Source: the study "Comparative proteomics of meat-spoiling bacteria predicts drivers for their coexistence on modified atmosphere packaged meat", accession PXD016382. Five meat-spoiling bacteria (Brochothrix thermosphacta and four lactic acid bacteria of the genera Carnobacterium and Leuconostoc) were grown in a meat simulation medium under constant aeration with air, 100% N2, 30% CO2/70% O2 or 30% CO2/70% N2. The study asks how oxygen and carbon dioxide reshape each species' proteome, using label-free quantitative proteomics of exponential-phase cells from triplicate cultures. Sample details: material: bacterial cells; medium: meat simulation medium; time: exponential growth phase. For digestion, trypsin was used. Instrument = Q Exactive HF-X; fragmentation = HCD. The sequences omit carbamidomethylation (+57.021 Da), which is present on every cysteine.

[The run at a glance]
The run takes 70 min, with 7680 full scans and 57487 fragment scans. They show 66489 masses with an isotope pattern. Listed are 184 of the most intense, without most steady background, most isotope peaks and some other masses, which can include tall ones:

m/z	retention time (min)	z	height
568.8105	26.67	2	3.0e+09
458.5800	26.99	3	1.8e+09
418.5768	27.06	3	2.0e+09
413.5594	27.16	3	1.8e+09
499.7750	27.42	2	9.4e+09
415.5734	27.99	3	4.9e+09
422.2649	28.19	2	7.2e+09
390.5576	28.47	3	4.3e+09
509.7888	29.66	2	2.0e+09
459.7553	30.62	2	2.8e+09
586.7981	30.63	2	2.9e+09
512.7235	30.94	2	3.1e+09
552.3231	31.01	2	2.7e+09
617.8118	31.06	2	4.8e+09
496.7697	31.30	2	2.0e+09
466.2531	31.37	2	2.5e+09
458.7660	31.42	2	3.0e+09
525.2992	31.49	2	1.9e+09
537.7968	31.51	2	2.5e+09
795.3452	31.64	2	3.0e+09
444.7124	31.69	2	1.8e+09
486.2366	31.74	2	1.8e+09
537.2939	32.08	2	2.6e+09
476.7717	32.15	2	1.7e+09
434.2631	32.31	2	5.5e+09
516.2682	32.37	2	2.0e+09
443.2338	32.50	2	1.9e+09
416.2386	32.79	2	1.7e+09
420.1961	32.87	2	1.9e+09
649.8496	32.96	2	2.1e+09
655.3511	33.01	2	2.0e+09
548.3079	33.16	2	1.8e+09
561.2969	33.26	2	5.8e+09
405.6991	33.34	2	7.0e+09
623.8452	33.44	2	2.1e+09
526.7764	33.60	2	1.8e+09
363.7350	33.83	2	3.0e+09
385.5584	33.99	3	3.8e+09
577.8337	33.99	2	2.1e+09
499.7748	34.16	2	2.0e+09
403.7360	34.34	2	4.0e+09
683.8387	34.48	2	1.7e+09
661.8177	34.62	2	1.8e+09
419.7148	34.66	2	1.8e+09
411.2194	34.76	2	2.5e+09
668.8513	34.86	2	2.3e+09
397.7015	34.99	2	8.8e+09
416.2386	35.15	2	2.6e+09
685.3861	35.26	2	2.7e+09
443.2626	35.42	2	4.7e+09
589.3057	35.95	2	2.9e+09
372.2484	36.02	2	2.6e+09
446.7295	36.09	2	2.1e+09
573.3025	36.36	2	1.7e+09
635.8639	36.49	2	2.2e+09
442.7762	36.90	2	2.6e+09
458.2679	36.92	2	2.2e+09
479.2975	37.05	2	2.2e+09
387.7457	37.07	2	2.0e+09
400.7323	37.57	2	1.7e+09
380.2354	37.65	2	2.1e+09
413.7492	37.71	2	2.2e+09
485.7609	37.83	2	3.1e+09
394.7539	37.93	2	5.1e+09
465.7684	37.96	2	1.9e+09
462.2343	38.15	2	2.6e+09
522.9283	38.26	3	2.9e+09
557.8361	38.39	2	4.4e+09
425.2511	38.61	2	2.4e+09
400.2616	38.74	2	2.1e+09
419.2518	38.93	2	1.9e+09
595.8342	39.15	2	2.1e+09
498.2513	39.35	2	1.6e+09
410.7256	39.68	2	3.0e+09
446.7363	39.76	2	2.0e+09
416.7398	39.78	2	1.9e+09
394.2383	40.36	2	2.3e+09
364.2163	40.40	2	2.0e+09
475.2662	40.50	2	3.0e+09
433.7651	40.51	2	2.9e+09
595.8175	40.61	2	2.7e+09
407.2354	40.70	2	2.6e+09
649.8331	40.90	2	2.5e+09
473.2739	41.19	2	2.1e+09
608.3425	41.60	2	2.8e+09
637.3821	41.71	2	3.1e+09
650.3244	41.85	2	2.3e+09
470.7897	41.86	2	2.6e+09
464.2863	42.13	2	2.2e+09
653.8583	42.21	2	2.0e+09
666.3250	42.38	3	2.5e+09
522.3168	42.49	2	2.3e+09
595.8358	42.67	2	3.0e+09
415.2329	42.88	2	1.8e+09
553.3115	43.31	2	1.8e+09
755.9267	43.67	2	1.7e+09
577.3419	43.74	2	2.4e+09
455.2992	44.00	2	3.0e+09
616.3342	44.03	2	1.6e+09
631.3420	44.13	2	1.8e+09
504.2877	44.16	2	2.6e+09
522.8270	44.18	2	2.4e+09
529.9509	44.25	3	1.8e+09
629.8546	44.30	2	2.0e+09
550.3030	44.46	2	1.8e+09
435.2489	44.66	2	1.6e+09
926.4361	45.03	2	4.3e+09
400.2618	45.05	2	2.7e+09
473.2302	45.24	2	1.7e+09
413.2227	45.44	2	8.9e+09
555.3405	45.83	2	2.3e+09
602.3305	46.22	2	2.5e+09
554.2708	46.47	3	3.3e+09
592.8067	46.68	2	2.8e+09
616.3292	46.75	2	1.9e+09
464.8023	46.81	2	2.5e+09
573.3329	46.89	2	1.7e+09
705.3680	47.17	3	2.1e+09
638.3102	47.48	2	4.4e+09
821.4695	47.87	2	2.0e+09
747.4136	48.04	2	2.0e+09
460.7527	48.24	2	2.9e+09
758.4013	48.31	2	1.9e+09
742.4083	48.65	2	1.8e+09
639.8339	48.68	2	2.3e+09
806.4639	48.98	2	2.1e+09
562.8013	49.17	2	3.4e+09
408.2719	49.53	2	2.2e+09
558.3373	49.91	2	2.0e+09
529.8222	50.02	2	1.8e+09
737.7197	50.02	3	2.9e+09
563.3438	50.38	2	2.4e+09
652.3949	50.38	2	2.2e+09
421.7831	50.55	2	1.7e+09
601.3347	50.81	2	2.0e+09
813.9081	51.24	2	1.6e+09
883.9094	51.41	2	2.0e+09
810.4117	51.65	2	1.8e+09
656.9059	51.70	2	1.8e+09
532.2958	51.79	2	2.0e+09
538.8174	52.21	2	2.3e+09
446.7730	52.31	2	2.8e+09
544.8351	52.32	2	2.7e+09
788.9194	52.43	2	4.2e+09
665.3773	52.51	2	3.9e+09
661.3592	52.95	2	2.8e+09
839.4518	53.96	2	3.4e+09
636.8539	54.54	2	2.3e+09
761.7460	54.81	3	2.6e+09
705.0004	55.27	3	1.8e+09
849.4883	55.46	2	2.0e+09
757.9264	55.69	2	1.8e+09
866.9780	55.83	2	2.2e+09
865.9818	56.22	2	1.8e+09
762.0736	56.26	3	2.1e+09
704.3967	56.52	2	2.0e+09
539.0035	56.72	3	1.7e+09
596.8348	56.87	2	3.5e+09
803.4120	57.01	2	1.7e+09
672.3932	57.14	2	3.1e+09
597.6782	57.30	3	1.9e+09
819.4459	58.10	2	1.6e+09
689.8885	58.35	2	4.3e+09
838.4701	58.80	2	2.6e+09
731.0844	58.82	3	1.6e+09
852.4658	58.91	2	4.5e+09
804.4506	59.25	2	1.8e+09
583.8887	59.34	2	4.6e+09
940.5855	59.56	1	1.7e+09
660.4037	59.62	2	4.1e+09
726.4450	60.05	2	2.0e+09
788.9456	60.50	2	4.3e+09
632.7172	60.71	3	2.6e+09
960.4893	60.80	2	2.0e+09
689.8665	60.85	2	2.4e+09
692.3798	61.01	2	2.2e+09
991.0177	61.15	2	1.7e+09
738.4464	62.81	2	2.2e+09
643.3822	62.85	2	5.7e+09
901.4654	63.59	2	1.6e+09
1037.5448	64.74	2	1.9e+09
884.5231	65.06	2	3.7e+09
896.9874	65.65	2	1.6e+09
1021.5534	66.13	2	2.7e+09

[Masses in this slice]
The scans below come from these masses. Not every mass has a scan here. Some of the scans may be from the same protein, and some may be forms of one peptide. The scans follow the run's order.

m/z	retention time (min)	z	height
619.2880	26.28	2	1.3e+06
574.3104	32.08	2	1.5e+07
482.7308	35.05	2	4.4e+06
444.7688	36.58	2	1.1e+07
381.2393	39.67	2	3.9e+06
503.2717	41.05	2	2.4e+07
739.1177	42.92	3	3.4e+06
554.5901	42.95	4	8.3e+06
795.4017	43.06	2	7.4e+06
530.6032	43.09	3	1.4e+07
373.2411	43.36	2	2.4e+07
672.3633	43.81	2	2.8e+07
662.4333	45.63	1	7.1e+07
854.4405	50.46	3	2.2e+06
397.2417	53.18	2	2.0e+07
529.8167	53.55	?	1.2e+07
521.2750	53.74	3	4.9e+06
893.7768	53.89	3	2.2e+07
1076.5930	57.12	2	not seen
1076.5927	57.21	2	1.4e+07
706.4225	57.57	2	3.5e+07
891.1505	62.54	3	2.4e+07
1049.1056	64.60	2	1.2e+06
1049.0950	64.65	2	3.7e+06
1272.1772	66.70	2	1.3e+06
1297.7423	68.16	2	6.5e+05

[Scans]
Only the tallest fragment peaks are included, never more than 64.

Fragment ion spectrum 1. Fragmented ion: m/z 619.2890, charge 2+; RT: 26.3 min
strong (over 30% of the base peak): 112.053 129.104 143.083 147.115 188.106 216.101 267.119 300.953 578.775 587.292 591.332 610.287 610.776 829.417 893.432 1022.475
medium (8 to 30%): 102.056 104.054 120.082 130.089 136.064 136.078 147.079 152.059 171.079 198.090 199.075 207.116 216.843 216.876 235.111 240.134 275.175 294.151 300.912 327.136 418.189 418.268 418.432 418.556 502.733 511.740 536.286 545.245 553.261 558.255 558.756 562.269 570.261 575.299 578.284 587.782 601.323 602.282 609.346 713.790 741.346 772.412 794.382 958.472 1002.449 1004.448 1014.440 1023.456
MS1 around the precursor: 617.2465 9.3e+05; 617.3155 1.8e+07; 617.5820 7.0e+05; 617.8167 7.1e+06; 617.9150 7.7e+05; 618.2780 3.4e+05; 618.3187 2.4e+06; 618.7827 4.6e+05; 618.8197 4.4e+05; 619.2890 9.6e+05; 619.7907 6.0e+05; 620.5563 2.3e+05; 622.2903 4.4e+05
Best candidate: NTEGYHELM[Oxidation]K
Reliability: 99%
Protein: DNA polymerase III subunit alpha (CNY62_08770, A0A1D2LZ02)
Marked peaks:
mz,ion
102.056,imm E
104.054,imm M
129.104,y1-H2O
130.089,y1-NH3
136.078,imm Y
147.115,y1
188.106,a2
198.090,b2-H2O
199.075,b2-NH3
216.101,b2
294.151,y2
327.136,b3-H2O
502.733,y8-H2O^2+
511.740,y8^2+
536.286,y4
553.261,y9-H2O^2+
562.269,y9^2+
587.292,precursor-CH4SO^2+
609.346,y5-CH4SO
610.287,precursor-H2O^2+
610.776,precursor-NH3^2+
772.412,y6-CH4SO
893.432,y7
958.472,y8-CH4SO
1022.475,y8

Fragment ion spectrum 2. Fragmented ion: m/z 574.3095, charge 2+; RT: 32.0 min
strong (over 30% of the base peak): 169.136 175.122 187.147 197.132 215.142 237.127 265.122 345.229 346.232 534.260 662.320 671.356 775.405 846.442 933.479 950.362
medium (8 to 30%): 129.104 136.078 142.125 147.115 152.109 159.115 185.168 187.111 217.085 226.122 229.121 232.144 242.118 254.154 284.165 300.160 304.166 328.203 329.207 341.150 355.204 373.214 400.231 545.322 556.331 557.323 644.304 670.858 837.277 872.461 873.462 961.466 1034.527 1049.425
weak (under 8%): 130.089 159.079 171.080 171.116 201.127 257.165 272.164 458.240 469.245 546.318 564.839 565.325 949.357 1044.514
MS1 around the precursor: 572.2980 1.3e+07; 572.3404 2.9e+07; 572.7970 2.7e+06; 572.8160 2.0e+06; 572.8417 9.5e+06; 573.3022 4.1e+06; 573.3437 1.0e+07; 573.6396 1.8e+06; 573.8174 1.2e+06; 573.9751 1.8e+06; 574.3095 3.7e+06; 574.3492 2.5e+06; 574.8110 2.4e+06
Best candidate: LTSALQTEER
Reliability: 99%
Protein: DNA polymerase III subunit alpha (CNY62_08770, A0A1D2LZ02)
Marked peaks:
mz,ion
159.079,int(SA)
175.122,y1
187.147,a2
197.132,b2-H2O
215.142,b2
254.154,int(SAL-H2O)
272.164,int(SAL)
284.165,b3-H2O
304.166,y2
355.204,b4-H2O
373.214,b4
458.240,y8-H2O^2+
534.260,y4
644.304,y5-H2O
662.320,y5
775.405,y6
846.442,y7
933.479,y8
1034.527,y9

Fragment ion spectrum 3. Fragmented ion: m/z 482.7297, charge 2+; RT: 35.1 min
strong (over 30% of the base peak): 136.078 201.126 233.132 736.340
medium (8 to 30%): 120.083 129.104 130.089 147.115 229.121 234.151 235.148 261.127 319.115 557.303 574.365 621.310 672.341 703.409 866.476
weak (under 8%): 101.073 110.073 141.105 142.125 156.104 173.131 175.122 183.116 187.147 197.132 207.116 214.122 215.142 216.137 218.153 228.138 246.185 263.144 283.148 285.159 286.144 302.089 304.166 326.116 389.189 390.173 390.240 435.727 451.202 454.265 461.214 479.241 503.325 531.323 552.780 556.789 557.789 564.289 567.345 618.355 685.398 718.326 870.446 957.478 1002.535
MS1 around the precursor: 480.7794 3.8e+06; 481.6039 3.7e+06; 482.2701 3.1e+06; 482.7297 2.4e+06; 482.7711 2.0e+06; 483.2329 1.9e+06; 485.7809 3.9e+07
Best candidate: DIDGLM[Oxidation]ER
Reliability: 99%
Protein: Protoheme IX farnesyltransferase (ctaB, A0A1D2K4I8)
Marked peaks:
mz,ion
175.122,y1
201.126,a2
229.121,b2
286.144,int(IDG)
304.166,y2
390.173,int(LM[Oxidation]E)
451.202,y3
564.289,y4
621.310,y5
672.341,y6-CH4SO
718.326,y6-H2O
736.340,y6

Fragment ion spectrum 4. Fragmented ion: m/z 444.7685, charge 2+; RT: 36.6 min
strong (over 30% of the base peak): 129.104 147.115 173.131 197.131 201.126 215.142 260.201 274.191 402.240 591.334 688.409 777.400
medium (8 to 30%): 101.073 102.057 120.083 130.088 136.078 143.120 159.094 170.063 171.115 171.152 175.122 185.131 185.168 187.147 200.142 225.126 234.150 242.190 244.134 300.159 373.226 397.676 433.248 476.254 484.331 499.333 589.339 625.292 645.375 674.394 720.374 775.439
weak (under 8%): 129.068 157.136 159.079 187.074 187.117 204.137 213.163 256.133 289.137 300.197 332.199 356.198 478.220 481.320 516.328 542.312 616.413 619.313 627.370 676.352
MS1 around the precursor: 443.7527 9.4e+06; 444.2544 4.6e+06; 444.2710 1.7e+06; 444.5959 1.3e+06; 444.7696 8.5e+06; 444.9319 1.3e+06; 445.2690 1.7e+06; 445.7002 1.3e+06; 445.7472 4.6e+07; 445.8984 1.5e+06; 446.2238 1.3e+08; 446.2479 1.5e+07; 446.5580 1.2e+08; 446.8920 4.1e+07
Best candidate: TVVISDVR
Reliability: 95%
Protein: DNA polymerase III subunit alpha (CNY62_08770, A0A1D2LZ02)
Marked peaks:
mz,ion
173.131,a2
175.122,y1
201.126,b2
274.191,y2
300.197,b3
476.254,y4
589.339,y5
688.409,y6

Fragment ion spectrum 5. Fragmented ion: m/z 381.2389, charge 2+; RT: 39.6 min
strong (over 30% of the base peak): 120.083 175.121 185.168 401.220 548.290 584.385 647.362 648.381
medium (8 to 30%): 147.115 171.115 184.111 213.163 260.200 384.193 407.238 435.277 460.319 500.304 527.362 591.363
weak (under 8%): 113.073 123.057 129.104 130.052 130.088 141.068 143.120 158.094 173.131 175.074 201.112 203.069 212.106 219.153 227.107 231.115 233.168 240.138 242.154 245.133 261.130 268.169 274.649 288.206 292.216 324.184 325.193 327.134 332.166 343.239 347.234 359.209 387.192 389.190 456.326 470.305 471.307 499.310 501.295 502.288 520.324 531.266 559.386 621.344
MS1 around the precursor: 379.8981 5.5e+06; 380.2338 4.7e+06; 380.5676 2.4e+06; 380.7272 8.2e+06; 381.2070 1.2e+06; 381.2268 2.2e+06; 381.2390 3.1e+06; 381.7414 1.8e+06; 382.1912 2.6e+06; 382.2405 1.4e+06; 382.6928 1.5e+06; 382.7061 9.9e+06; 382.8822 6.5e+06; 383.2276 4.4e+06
Best candidate: LGAIM[Oxidation]IK
Reliability: 99%
Protein: Dihydroorotate dehydrogenase (pyrD, A0A1D2LED0)
Marked peaks:
mz,ion
129.104,y1-H2O
130.088,y1-NH3
143.120,a2
147.115,y1
171.115,b2
242.154,b3
260.200,y2
343.239,y3-CH4SO
407.238,y3
456.326,y4-CH4SO
520.324,y4
527.362,y5-CH4SO
584.385,y6-CH4SO
591.363,y5
648.381,y6

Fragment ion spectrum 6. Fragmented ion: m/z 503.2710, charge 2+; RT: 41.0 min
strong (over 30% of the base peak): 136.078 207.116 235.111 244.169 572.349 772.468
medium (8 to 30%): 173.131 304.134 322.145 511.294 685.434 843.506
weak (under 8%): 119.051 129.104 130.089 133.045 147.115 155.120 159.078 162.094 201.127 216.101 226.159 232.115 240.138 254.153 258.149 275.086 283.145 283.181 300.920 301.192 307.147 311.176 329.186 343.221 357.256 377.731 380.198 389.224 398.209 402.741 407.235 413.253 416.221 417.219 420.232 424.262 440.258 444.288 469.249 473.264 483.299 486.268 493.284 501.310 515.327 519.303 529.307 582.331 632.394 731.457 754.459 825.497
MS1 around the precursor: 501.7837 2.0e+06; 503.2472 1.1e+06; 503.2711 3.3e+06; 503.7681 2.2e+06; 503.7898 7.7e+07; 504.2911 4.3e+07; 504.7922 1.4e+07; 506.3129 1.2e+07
Best candidate: GGCVIVLCK
Reliability: 90%
Protein: Mevalonate kinase (mvk, A0A1D2LEX1)
Marked peaks:
mz,ion
129.104,y1-H2O
130.089,y1-NH3
133.045,imm C(cam)
147.115,y1
275.086,b3
307.147,y2
420.232,y3
519.303,y4
632.394,y5
731.457,y6
Likely interfering peptide: YASLGASIPK (2+, m/z 503.79): b2 235.111, y2 244.169, b3 322.145, y3 357.256, y4 444.288, y5 515.327, y6 572.349, y7 685.434, y8 772.468, y9 843.506

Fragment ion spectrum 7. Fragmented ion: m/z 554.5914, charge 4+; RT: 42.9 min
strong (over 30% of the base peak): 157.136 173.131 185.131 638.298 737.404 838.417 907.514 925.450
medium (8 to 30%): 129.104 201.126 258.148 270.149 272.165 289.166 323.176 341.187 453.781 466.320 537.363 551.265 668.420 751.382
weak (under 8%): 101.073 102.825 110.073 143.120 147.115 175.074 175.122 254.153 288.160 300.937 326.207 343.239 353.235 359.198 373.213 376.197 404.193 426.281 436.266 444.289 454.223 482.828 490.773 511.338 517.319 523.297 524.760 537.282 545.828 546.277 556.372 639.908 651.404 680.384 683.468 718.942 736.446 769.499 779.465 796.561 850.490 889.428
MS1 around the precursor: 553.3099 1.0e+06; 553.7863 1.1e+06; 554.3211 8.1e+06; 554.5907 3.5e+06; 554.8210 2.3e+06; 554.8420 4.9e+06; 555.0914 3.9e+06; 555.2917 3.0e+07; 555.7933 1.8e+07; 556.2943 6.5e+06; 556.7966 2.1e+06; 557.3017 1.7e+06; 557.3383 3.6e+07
Best candidate: RPVIANQTGGLSGPAIKPVAIR
Reliability: 90%
Protein: Dihydroorotate dehydrogenase (pyrD, A0A1D2LED0)
Marked peaks:
mz,ion
101.073,imm Q
175.122,y1
326.207,b6^2+
353.235,b3
466.320,b4
482.828,y9^2+
511.338,y10^2+
537.363,b5
639.908,y13^2+
651.404,b6
668.420,y14^2+
683.468,y6
718.942,y15^2+
779.465,b7
796.561,y7
Likely interfering peptide: TVGIGYTLQR (2+, m/z 554.32): b2 201.126, b3 258.148, y4 517.319, y5 680.384, y6 737.404, y7 850.490, y8 907.514

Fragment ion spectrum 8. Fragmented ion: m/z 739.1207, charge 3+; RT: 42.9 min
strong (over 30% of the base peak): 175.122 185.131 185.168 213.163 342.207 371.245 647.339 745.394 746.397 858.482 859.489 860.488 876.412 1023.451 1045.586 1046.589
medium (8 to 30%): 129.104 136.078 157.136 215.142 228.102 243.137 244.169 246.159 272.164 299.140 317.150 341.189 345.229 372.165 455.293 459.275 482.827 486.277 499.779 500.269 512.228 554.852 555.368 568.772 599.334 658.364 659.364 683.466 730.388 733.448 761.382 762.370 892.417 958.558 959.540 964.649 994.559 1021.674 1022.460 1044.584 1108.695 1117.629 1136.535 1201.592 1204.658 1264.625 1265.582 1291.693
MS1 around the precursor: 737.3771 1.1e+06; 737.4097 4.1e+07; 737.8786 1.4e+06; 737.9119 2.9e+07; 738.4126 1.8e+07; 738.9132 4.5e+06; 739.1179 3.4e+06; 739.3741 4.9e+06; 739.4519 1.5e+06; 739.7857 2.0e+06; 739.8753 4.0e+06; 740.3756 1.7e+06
The same neutral mass as scan 7, at another charge and at about the same time. Shared peaks include scan 7's y1, y6 and y9^2+.
Best candidate: RPVIANQTGGLSGPAIKPVAIR
Reliability: 90%
Protein: Dihydroorotate dehydrogenase (pyrD, A0A1D2LED0)
Marked peaks:
mz,ion
175.122,y1
482.827,y9^2+
554.852,y11^2+
555.368,y5
683.466,y6
733.448,precursor-NH3^3+
964.649,y9
994.559,b10
1021.674,y10
1108.695,y11

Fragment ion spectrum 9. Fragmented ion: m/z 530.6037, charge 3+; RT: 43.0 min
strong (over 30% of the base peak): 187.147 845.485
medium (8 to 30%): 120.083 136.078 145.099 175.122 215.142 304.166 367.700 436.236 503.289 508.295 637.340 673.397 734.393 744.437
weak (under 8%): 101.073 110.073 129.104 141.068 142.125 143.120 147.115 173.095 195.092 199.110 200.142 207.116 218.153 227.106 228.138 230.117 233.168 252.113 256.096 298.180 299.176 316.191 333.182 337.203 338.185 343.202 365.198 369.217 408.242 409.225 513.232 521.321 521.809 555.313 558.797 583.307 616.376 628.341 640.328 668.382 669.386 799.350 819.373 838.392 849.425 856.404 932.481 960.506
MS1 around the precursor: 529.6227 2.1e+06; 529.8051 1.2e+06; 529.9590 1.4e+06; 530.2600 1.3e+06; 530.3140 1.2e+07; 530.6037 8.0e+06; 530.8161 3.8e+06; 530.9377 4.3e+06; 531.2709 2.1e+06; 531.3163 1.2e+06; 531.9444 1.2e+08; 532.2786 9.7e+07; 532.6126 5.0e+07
Best candidate: HGGIAFGTDPEVAYR
Reliability: 99%
Protein: Dihydroorotate dehydrogenase (pyrD, A0A1D2LED0)
Marked peaks:
mz,ion
110.073,imm H
120.083,imm F
136.078,imm Y
175.122,y1
195.092,b2
228.138,int(GGI)
252.113,b3
299.176,int(GGIA)
337.203,a4
338.185,y2
365.198,b4
367.700,y6^2+
408.242,a5
409.225,y3
436.236,b5
508.295,y4
555.313,a6
583.307,b6
637.340,y5
640.328,b7
734.393,y6
838.392,b9-H2O
849.425,y7
856.404,b9
Likely interfering peptide: TITAGIGLDAK (2+, m/z 530.31): y1 147.115, b2 215.142, y2 218.153, b3 316.191, y3 333.182, y5 503.289, y6 616.376, y7 673.397, y8 744.437, y9 845.485

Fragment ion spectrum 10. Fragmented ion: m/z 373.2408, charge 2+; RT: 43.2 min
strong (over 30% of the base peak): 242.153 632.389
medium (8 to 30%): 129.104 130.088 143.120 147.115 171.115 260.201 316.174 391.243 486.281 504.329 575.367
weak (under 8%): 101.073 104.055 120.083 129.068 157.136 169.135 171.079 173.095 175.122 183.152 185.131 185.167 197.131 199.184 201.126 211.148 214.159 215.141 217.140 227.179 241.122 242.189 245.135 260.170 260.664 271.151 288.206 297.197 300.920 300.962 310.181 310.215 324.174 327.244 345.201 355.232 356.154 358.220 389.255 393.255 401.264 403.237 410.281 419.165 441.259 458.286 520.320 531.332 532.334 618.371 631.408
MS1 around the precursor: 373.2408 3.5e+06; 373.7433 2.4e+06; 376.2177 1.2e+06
Relative to scan 5, the neutral mass is about 16.00 Da lighter. The peaks in common include that scan's b2, b3, y1 and y2. Moved by the same mass: that scan's y3 to 391.243, y4 to 504.329, y5 to 575.367, y6 to 632.389.
Best candidate: LGAIMIK
Reliability: 99%
Protein: Dihydroorotate dehydrogenase (pyrD, A0A1D2LED0)
Marked peaks:
mz,ion
101.073,int(GA-CO)
104.055,imm M
129.068,int(GA)
129.104,y1-H2O
130.088,y1-NH3
143.120,a2
147.115,y1
157.136,int(AI-CO)
171.115,b2
185.131,int(AI)
214.159,a3
217.140,int(IM-CO)
242.153,b3
242.189,y2-H2O
245.135,int(IM)
260.201,y2
316.174,int(AIM)
358.220,int(IMI)
391.243,y3
458.286,a5
486.281,b5
504.329,y4
575.367,y5
632.389,y6

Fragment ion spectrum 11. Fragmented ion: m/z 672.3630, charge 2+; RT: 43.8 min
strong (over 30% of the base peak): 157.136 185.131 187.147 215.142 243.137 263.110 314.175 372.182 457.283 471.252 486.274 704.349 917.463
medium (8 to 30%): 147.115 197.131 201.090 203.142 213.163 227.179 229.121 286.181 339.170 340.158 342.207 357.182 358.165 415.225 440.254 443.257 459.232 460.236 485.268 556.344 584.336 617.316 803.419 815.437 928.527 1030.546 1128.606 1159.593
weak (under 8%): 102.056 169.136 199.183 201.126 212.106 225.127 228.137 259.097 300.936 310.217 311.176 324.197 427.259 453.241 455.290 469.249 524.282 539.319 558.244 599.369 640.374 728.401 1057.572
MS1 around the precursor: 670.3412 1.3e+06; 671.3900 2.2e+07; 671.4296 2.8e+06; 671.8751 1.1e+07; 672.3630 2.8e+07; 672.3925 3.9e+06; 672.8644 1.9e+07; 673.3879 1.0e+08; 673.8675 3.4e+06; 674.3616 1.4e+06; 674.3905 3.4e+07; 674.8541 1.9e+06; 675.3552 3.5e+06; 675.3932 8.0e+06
Best candidate: AIELNVSCPNVK
Reliability: 99%
Protein: Dihydroorotate dehydrogenase (pyrD, A0A1D2LED0)
Marked peaks:
mz,ion
102.056,imm E
147.115,y1
157.136,a2
185.131,b2
286.181,a3
311.176,int(PNV)
314.175,b3
339.170,int(ELN-H2O)
357.182,int(ELN)
427.259,b4
440.254,y4-NH3
457.283,y4
459.232,y8^2+
524.282,b5-NH3
617.316,y5
640.374,b6
704.349,y6
803.419,y7
917.463,y8
1030.546,y9
1159.593,y10
Likely interfering peptide: TLAEISELPNQK (2+, m/z 671.87): b2 215.142, b4 415.225, y4 486.274, y6 728.401, y7 815.437, y8 928.527, y9 1057.572, y10 1128.606

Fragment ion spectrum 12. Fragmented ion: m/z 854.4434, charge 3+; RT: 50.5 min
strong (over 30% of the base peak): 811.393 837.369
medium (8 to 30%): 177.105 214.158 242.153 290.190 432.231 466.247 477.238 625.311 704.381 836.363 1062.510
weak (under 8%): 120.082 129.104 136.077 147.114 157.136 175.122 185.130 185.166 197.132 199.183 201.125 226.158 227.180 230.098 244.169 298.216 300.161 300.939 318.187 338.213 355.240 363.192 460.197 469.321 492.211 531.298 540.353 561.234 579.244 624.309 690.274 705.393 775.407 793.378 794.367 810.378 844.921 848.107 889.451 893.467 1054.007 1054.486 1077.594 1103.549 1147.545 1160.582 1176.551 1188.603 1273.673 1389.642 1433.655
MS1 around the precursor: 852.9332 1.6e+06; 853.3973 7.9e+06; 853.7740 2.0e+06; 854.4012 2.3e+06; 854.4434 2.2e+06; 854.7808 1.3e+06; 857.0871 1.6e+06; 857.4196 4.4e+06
Best candidate: QLIVN[Deamidated]DMTVLDENDQQYAPKPK with an M+1 precursor
Reliability: 40%
Also possible: QLIVNDMTVLDEN[Deamidated]DQQYAPKPK with an M+1 precursor, probability 20%; QLIVNDMTVLDENDQQYAPKPK with an M+2 precursor, probability 10%; QLIVNDMTVLDENDQ[Deamidated]QYAPKPK with an M+1 precursor, probability 10%
The extra dalton could be deamidation or an isotope peak.
Protein: DNA polymerase III subunit alpha (CNY62_08770, A0A1D2LZ02)
Marked peaks for the leading candidate:
mz,ion
129.104,y1-H2O
136.077,imm Y
147.114,y1
214.158,a2
226.158,y2-H2O
242.153,b2
244.169,y2
338.213,b3-NH3
355.240,b3
469.321,y4
540.353,y5
848.107,precursor-H2O^3+
1054.007,y18^2+
1103.549,y19^2+
1188.603,y10

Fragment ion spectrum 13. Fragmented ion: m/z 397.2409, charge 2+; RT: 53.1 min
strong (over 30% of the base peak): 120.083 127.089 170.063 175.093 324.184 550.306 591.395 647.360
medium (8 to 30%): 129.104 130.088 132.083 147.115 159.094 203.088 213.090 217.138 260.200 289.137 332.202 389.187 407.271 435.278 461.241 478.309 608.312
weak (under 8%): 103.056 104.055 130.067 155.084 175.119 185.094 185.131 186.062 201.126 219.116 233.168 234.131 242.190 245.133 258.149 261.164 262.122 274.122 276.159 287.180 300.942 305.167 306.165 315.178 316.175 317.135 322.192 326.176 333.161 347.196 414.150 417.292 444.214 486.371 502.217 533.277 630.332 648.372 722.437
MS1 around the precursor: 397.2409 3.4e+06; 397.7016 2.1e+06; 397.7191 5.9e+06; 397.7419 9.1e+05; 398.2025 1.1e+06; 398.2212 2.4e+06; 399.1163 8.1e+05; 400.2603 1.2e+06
Best candidate: AMLAFLK
Reliability: 99%
Protein: Mevalonate kinase (mvk, A0A1D2LEX1)
Marked peaks:
mz,ion
104.055,imm M
120.083,imm F
129.104,y1-H2O
130.088,y1-NH3
147.115,y1
175.093,a2
203.088,b2
242.190,y2-H2O
260.200,y2
316.175,b3
332.202,int(LAF)
407.271,y3
478.309,y4
591.395,y5
722.437,y6

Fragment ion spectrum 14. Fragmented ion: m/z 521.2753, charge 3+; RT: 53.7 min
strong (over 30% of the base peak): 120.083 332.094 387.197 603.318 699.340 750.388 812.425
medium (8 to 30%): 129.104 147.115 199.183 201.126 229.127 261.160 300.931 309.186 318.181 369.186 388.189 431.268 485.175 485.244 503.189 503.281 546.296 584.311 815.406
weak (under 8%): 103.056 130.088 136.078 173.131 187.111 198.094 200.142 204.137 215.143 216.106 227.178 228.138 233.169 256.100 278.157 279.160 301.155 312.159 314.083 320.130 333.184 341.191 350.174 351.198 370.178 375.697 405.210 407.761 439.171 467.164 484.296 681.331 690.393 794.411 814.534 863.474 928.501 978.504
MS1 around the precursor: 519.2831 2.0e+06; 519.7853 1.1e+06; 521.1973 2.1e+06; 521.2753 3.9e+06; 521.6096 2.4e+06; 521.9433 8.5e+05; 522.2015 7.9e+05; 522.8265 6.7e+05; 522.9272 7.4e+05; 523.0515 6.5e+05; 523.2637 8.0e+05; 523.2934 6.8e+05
Best candidate: KGDSPVDLFGDLGGGK
Reliability: 99%
Protein: DNA polymerase III subunit alpha (CNY62_08770, A0A1D2LZ02)
Marked peaks:
mz,ion
120.083,imm F
129.104,y1-H2O
130.088,y1-NH3
147.115,y1
187.111,y2-NH3
204.137,y2
228.138,int(LGG)
261.160,y3
301.155,b3
312.159,int(PVD)
318.181,y4
320.130,int(FGD)
350.174,b7^2+
370.178,b4-H2O
375.697,y8^2+
388.189,b4
431.268,y5
485.244,b5
546.296,y6
584.311,b6
603.318,y7
681.331,b7-H2O
699.340,b7
750.388,y8
794.411,b8-H2O
812.425,b8
863.474,y9
978.504,y10

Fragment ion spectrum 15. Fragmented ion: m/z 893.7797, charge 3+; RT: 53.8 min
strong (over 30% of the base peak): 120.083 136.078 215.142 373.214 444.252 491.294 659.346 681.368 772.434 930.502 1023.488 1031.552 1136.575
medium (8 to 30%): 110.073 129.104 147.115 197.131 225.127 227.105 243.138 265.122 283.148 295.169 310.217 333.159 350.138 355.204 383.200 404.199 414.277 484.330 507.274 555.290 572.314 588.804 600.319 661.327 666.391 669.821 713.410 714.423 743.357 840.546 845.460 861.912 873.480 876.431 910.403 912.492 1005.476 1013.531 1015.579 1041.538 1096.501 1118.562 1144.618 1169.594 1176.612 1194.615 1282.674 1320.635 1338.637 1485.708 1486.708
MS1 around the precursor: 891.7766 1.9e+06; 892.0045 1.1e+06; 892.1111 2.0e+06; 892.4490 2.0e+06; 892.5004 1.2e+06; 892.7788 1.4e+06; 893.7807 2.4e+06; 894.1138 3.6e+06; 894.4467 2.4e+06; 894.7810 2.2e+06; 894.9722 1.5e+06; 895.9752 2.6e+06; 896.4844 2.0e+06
Best candidate: EIEGSEHQLISDFYTGTLSQAPEK
Reliability: 99%
Protein: Mevalonate kinase (mvk, A0A1D2LEX1)
Marked peaks:
mz,ion
110.073,imm H
120.083,imm F
129.104,y1-H2O
136.078,imm Y
147.115,y1
215.142,a2
225.127,b2-H2O
227.105,int(PE)
243.138,b2
265.122,int(YT)
350.138,int(SDF)
355.204,y3-H2O
373.214,y3
444.252,y4
507.274,y10-H2O^2+
555.290,y5-NH3
572.314,y5
588.804,y11-H2O^2+
659.346,y6
669.821,b12^2+
743.357,b13^2+
772.434,y7
873.480,y8
910.403,b8
912.492,y9-H2O
930.502,y9
1005.476,b9-H2O
1013.531,y10-H2O
1023.488,b9
1031.552,y10
1118.562,b10-H2O
1136.575,b10
1176.612,y11-H2O
1194.615,y11
1320.635,b12-H2O
1338.637,b12
1485.708,b13
1486.708,b13 isotope

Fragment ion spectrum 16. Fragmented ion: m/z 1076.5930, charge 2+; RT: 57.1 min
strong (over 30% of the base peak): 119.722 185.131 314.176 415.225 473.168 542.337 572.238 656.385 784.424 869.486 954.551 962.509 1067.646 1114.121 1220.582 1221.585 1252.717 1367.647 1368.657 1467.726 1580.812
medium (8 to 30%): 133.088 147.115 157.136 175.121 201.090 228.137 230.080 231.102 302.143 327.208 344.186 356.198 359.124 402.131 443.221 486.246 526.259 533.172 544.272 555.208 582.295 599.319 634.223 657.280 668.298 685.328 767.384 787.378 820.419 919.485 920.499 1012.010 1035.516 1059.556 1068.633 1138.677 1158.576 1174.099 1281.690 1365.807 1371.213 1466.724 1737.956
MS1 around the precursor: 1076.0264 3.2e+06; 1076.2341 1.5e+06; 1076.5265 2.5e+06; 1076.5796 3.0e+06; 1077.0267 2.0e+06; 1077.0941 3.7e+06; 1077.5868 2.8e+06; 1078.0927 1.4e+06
Best candidate: IAETPSGMLNAIGLQNPGLQK
Reliability: 99%
Protein: Dihydroorotate dehydrogenase (pyrD, A0A1D2LED0)
Marked peaks:
mz,ion
147.115,y1
157.136,a2
185.131,b2
314.176,b3
356.198,int(LQN)
415.225,b4
486.246,int(PSGML)
542.337,y5
599.319,b6
656.385,y6
787.378,b8
869.486,y17^2+
954.551,y9
1067.646,y10
1138.677,y11
1252.717,y12
1365.807,y13
1737.956,y17
Likely interfering peptide: NDENVLVFGEDVGNNGGVFR (2+, m/z 1076.02): y1 175.121, b2 230.080, b3 359.124, b4 473.168, b5 572.238, b6 685.328, y8 820.419, y9 919.485, y12 1220.582, y13 1367.647, y14 1466.724

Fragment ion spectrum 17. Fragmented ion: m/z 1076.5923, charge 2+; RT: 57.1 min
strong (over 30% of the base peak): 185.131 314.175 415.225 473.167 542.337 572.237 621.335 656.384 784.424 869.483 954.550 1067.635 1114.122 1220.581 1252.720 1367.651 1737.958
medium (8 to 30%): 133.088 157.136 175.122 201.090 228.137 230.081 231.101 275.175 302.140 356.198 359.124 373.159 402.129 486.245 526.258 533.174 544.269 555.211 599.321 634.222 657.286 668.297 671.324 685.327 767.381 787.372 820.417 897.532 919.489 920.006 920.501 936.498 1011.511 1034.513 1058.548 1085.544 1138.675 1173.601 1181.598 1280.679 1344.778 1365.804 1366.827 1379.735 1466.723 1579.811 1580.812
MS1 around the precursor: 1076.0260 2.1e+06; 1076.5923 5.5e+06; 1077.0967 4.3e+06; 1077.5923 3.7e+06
Same precursor as scan 16 and at about the same time. Shared peaks include scan 16's y6, y9, y10, y11, y12, y13, y17 and y17^2+.
Best candidate: IAETPSGMLNAIGLQNPGLQK
Reliability: 99%
Protein: Dihydroorotate dehydrogenase (pyrD, A0A1D2LED0)
Marked peaks:
mz,ion
157.136,a2
185.131,b2
201.090,int(AE)
228.137,int(LN)
231.101,int(ET)
275.175,y2
302.140,int(AET)
314.175,b3
356.198,int(LQN)
373.159,int(PSGM)
415.225,b4
486.245,int(PSGML)
542.337,y5
656.384,y6
787.372,b8
869.483,y17^2+
897.532,y8
920.006,y18^2+
920.501,y18^2+ isotope
954.550,y9
1067.635,y10
1085.544,b11
1138.675,y11
1181.598,b12-NH3
1252.720,y12
1365.804,y13
1737.958,y17
Likely interfering peptide: NDENVLVFGEDVGNNGGVFR (2+, m/z 1076.02): y1 175.122, b2 230.081, b3 359.124, b4 473.167, b5 572.237, b6 685.327, y8 820.417, y9 919.489, y10 1034.513, y12 1220.581, y13 1367.651, y14 1466.723, y15 1579.811

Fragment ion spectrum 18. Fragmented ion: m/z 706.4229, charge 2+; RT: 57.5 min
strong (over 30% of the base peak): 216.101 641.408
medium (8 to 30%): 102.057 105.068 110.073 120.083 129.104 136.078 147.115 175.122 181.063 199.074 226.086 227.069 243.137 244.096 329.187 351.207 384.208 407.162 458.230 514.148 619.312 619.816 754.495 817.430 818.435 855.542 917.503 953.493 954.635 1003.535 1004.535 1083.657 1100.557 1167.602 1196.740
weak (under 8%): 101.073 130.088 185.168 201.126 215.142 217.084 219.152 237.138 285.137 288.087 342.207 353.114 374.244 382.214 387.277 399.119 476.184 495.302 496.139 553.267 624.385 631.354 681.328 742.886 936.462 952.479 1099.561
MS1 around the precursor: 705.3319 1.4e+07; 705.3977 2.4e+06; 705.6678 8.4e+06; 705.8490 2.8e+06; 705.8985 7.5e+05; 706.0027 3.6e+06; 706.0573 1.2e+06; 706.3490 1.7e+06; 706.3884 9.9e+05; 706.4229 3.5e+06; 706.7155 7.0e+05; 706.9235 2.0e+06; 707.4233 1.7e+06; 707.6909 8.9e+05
Best candidate: SQLEVTLPGLNLK
Reliability: 99%
Protein: Dihydroorotate dehydrogenase (pyrD, A0A1D2LED0)
Marked peaks:
mz,ion
101.073,imm Q
102.057,imm E
129.104,y1-H2O
130.088,y1-NH3
147.115,y1
199.074,b2-NH3
216.101,b2
329.187,b3
342.207,int(LEV)
374.244,y3
382.214,int(PGLN)
458.230,b4
495.302,int(PGLNL)
624.385,y6-NH3
641.408,y6
754.495,y7
855.542,y8
1083.657,y10
1196.740,y11
Likely interfering peptide: NEYSVWEDLVR (2+, m/z 705.35): y1 175.122, b2 244.096, y3 387.277, b3 407.162, y5 631.354, y6 817.430, y8 1003.535

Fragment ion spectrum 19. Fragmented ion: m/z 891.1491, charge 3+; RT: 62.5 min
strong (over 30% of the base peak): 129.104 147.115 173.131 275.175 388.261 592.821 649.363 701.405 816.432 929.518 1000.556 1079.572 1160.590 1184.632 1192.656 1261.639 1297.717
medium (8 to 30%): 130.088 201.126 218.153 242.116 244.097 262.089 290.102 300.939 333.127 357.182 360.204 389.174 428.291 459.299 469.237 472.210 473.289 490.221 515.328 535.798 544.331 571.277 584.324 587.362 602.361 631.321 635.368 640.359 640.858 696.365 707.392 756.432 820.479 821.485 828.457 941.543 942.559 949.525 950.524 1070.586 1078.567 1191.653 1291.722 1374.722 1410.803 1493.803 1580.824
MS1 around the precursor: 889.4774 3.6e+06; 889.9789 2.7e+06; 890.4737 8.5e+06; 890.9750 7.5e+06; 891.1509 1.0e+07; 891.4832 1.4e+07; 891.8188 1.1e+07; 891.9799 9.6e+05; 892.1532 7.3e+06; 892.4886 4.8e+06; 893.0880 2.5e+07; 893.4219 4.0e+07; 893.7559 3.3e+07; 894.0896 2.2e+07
Best candidate: KLSVSSPEIENLITCALDNQALGAK
Reliability: 99%
Protein: Mevalonate kinase (mvk, A0A1D2LEX1)
Marked peaks:
mz,ion
129.104,y1-H2O
130.088,y1-NH3
147.115,y1
201.126,y2-NH3
218.153,y2
244.097,int(EN)
262.089,int(TC)
275.175,y3
333.127,int(TCA)
357.182,int(IEN)
388.261,y4
428.291,b4
459.299,y5
469.237,int(PEIE)
515.328,b5
535.798,b10^2+
587.362,y6
592.821,b11^2+
602.361,b6
631.321,y12^2+
640.359,b12-H2O^2+
640.858,b12-H2O^2+ isotope
649.363,b12^2+
696.365,int(PEIENL)
701.405,y7
756.432,b14^2+
816.432,y8
828.457,b8
929.518,y9
941.543,b9
1000.556,y10
1070.586,b10
1160.590,y11
1184.632,b11
1261.639,y12
1297.717,b12
1374.722,y13
1410.803,b13
Likely interfering peptide: TVSSDVIEELYALGQR (2+, m/z 890.47): y3 360.204, y4 473.289, b5 490.221, y5 544.331, y6 707.392, y7 820.479, y8 949.525, y9 1078.567, y10 1191.653

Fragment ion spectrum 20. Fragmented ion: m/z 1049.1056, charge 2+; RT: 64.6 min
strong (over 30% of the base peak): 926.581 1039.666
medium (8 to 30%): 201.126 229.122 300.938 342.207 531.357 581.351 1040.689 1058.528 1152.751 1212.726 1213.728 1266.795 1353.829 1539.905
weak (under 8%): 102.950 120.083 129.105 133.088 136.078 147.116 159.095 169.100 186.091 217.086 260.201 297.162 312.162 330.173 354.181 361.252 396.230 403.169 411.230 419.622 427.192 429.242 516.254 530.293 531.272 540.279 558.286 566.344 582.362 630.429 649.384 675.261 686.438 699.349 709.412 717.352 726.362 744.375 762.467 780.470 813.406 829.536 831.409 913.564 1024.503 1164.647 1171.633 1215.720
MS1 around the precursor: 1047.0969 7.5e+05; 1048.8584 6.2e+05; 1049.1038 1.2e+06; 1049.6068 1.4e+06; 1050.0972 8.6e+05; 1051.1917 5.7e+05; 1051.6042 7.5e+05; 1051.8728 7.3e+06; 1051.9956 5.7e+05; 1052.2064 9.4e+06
Best candidate: VELSEWSNLLPAQVGLTLK
Reliability: 90%
Protein: DNA polymerase III subunit alpha (CNY62_08770, A0A1D2LZ02)
Marked peaks:
mz,ion
129.105,y1-H2O
147.116,y1
159.095,imm W
169.100,int(PA)
201.126,a2
217.086,int(SE)
229.122,b2
260.201,y2
297.162,int(PAQ)
312.162,int(ELS-H2O)
330.173,int(ELS)
342.207,b3
361.252,y3
396.230,int(PAQV)
403.169,int(SEW)
411.230,b4-H2O
429.242,b4
516.254,int(LSEW)
530.293,a5
531.357,y5
540.279,b5-H2O
558.286,b5
630.429,y6
726.362,b6-H2O
926.581,y9
1039.666,y10
1058.528,b9
1152.751,y11
1266.795,y12
1353.829,y13
1539.905,y14

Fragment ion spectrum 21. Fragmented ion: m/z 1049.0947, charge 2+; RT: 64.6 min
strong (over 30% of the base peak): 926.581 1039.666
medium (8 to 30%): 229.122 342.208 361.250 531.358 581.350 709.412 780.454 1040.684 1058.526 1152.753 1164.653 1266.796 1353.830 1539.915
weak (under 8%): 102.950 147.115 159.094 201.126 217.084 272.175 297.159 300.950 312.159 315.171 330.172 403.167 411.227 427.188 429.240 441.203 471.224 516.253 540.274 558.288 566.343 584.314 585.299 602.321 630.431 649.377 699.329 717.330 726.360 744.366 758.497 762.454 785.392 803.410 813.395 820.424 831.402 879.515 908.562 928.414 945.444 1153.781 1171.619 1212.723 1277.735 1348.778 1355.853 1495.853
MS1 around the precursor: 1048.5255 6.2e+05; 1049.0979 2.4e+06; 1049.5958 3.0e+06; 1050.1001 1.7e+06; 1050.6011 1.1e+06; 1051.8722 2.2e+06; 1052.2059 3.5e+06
Same precursor as scan 20 and at about the same time. The peaks in common include scan 20's y5, y6, y9, y10, y11, y12, y13 and y14.
Best candidate: VELSEWSNLLPAQVGLTLK
Reliability: 99%
Protein: DNA polymerase III subunit alpha (CNY62_08770, A0A1D2LZ02)
Marked peaks:
mz,ion
147.115,y1
159.094,imm W
201.126,a2
217.084,int(SE)
229.122,b2
297.159,int(PAQ)
312.159,int(ELS-H2O)
315.171,int(SNL)
330.172,int(ELS)
342.208,b3
361.250,y3
403.167,int(SEW)
411.227,b4-H2O
429.240,b4
516.253,int(LSEW)
531.358,y5
540.274,b5-H2O
558.288,b5
630.431,y6
726.360,b6-H2O
744.366,b6
803.410,a7
813.395,b7-H2O
831.402,b7
908.562,y9-H2O
926.581,y9
928.414,b8-NH3
945.444,b8
1039.666,y10
1058.526,b9
1152.753,y11
1171.619,b10
1266.796,y12
1353.830,y13
1539.915,y14

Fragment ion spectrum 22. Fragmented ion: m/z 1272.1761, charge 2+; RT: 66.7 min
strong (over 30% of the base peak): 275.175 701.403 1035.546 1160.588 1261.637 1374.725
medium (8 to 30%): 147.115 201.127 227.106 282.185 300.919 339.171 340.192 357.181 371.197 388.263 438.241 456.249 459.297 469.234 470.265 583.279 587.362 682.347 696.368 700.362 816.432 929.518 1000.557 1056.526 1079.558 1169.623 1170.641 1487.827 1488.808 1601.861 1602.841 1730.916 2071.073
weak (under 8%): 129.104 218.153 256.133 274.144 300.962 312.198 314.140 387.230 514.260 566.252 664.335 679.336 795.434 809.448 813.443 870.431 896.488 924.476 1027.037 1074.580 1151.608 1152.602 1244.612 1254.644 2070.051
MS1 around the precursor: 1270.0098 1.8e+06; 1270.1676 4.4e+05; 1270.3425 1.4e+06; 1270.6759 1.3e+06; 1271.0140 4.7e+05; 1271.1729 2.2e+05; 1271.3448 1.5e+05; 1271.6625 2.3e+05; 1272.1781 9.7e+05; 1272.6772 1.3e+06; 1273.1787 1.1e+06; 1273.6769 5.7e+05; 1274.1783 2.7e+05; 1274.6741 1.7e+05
Against scan 19, this peptide measures about 128.09 Da lighter. Shared peaks include that scan's y6, y7, y8, y9, y10, y11, y12 and y13. Moved by the same mass: scan 19's b5 to 387.230 (b4 here), b8 to 700.362 (b7 here), b9 to 813.443 (b8 here), b11 to 1056.526 (b10 here), b12 to 1169.623 (b11 here).
Best candidate: LSVSSPEIENLITCALDNQALGAK
Reliability: 99%
Protein: Mevalonate kinase (mvk, A0A1D2LEX1)
Marked peaks:
mz,ion
129.104,y1-H2O
147.115,y1
201.127,b2
218.153,y2
227.106,int(PE)
256.133,int(SVS-H2O)
274.144,int(SVS)
275.175,y3
282.185,b3-H2O
314.140,int(SPE)
339.171,int(IEN-H2O)
340.192,int(PEI)
357.181,int(IEN)
371.197,int(VSSP)
387.230,b4
388.263,y4
456.249,b5-H2O
459.297,y5
469.234,int(PEIE)
470.265,int(IENL)
583.279,int(PEIEN)
587.362,y6
682.347,b7-H2O
696.368,int(PEIENL)
700.362,b7
701.403,y7
795.434,b8-H2O
813.443,b8
816.432,y8
924.476,b9-H2O
929.518,y9
1000.557,y10
1027.037,y19-NH3^2+
1035.546,y19^2+
1056.526,b10
1151.608,b11-H2O
1152.602,b11-NH3
1160.588,y11
1169.623,b11
1244.612,y12-NH3
1261.637,y12
1374.725,y13
1601.861,y15
1730.916,y16

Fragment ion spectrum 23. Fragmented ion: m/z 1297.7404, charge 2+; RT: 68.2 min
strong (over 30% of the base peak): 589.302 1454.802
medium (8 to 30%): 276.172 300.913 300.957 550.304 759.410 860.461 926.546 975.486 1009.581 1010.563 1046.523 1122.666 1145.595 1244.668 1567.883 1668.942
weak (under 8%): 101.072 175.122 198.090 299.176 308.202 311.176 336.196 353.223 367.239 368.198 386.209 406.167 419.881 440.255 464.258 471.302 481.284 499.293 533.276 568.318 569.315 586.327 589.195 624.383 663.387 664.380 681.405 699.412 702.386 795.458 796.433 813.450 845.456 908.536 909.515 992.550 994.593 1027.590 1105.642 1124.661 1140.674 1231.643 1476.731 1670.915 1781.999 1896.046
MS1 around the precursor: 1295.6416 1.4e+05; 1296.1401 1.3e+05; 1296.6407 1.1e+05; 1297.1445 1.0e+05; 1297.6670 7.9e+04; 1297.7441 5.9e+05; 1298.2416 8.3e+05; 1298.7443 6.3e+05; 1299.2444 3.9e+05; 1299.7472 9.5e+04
Best candidate: GLQSLSLNLTLPIVVADTGIPSETR
Reliability: 99%
Protein: Mevalonate kinase (mvk, A0A1D2LEX1)
Marked peaks:
mz,ion
101.072,imm Q
175.122,y1
276.172,y2
299.176,b3
368.198,b4-H2O
386.209,b4
471.302,a5
481.284,b5-H2O
499.293,b5
568.318,b6-H2O
586.327,b6
589.302,y5
681.405,b7-H2O
699.412,b7
702.386,y6
759.410,y7
796.433,b8-NH3
813.450,b8
860.461,y8
908.536,b9-H2O
909.515,b9-NH3
926.546,b9
975.486,y9
1009.581,b10-H2O
1010.563,b10-NH3
1027.590,b10
1046.523,y10
1122.666,b11-H2O
1140.674,b11
1145.595,y11
1244.668,y12
1454.802,y14
1567.883,y15
1668.942,y16
1781.999,y17
1896.046,y18

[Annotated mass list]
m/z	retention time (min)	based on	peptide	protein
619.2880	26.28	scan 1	NTEGYHELM[Oxidation]K	DNA polymerase III subunit alpha (A0A1D2LZ02)
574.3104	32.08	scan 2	LTSALQTEER	DNA polymerase III subunit alpha (A0A1D2LZ02)
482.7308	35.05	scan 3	DIDGLM[Oxidation]ER	ctaB
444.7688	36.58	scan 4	TVVISDVR	DNA polymerase III subunit alpha (A0A1D2LZ02)
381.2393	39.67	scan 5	LGAIM[Oxidation]IK	pyrD
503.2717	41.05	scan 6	GGCVIVLCK	mvk
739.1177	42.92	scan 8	RPVIANQTGGLSGPAIKPVAIR	pyrD
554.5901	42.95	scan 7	RPVIANQTGGLSGPAIKPVAIR	pyrD
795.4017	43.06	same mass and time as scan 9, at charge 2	HGGIAFGTDPEVAYR	pyrD
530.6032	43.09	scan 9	HGGIAFGTDPEVAYR	pyrD
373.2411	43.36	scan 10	LGAIMIK	pyrD
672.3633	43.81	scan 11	AIELNVSCPNVK	pyrD
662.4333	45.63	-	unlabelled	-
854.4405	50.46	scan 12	QLIVN[Deamidated]DMTVLDENDQQYAPKPK with an M+1 precursor (uncertain)	DNA polymerase III subunit alpha (A0A1D2LZ02)
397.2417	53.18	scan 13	AMLAFLK	mvk
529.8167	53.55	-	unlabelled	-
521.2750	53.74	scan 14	KGDSPVDLFGDLGGGK	DNA polymerase III subunit alpha (A0A1D2LZ02)
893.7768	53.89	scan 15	EIEGSEHQLISDFYTGTLSQAPEK	mvk
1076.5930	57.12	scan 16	IAETPSGMLNAIGLQNPGLQK	pyrD
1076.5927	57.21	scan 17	IAETPSGMLNAIGLQNPGLQK	pyrD
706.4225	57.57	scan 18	SQLEVTLPGLNLK	pyrD
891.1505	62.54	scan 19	KLSVSSPEIENLITCALDNQALGAK	mvk
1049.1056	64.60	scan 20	VELSEWSNLLPAQVGLTLK	DNA polymerase III subunit alpha (A0A1D2LZ02)
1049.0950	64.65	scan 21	VELSEWSNLLPAQVGLTLK	DNA polymerase III subunit alpha (A0A1D2LZ02)
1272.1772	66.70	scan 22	LSVSSPEIENLITCALDNQALGAK	mvk
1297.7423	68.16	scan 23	GLQSLSLNLTLPIVVADTGIPSETR	mvk

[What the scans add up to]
- Scans 1, 2, 4, 12, 14, 20 and 21: 6 peptides of DNA polymerase III subunit alpha (CNY62_08770, A0A1D2LZ02). These scans cover residues 88-107, 173-180, 422-440, 868-883 and 1010-1031 of its 1098 residues.
- Scans 5, 7, 8, 9, 10, 11, 16, 17 and 18: 6 peptides of Dihydroorotate dehydrogenase (pyrD, A0A1D2LED0). These scans cover residues 2-14, 39-45, 60-80, 124-150 and 206-227 of its 308 residues.
- Scans 6, 13, 15, 19, 22 and 23: 6 peptides of Mevalonate kinase (mvk, A0A1D2LEX1). These scans cover residues 41-64, 112-118, 162-186, 243-267 and 274-282 of its 309 residues.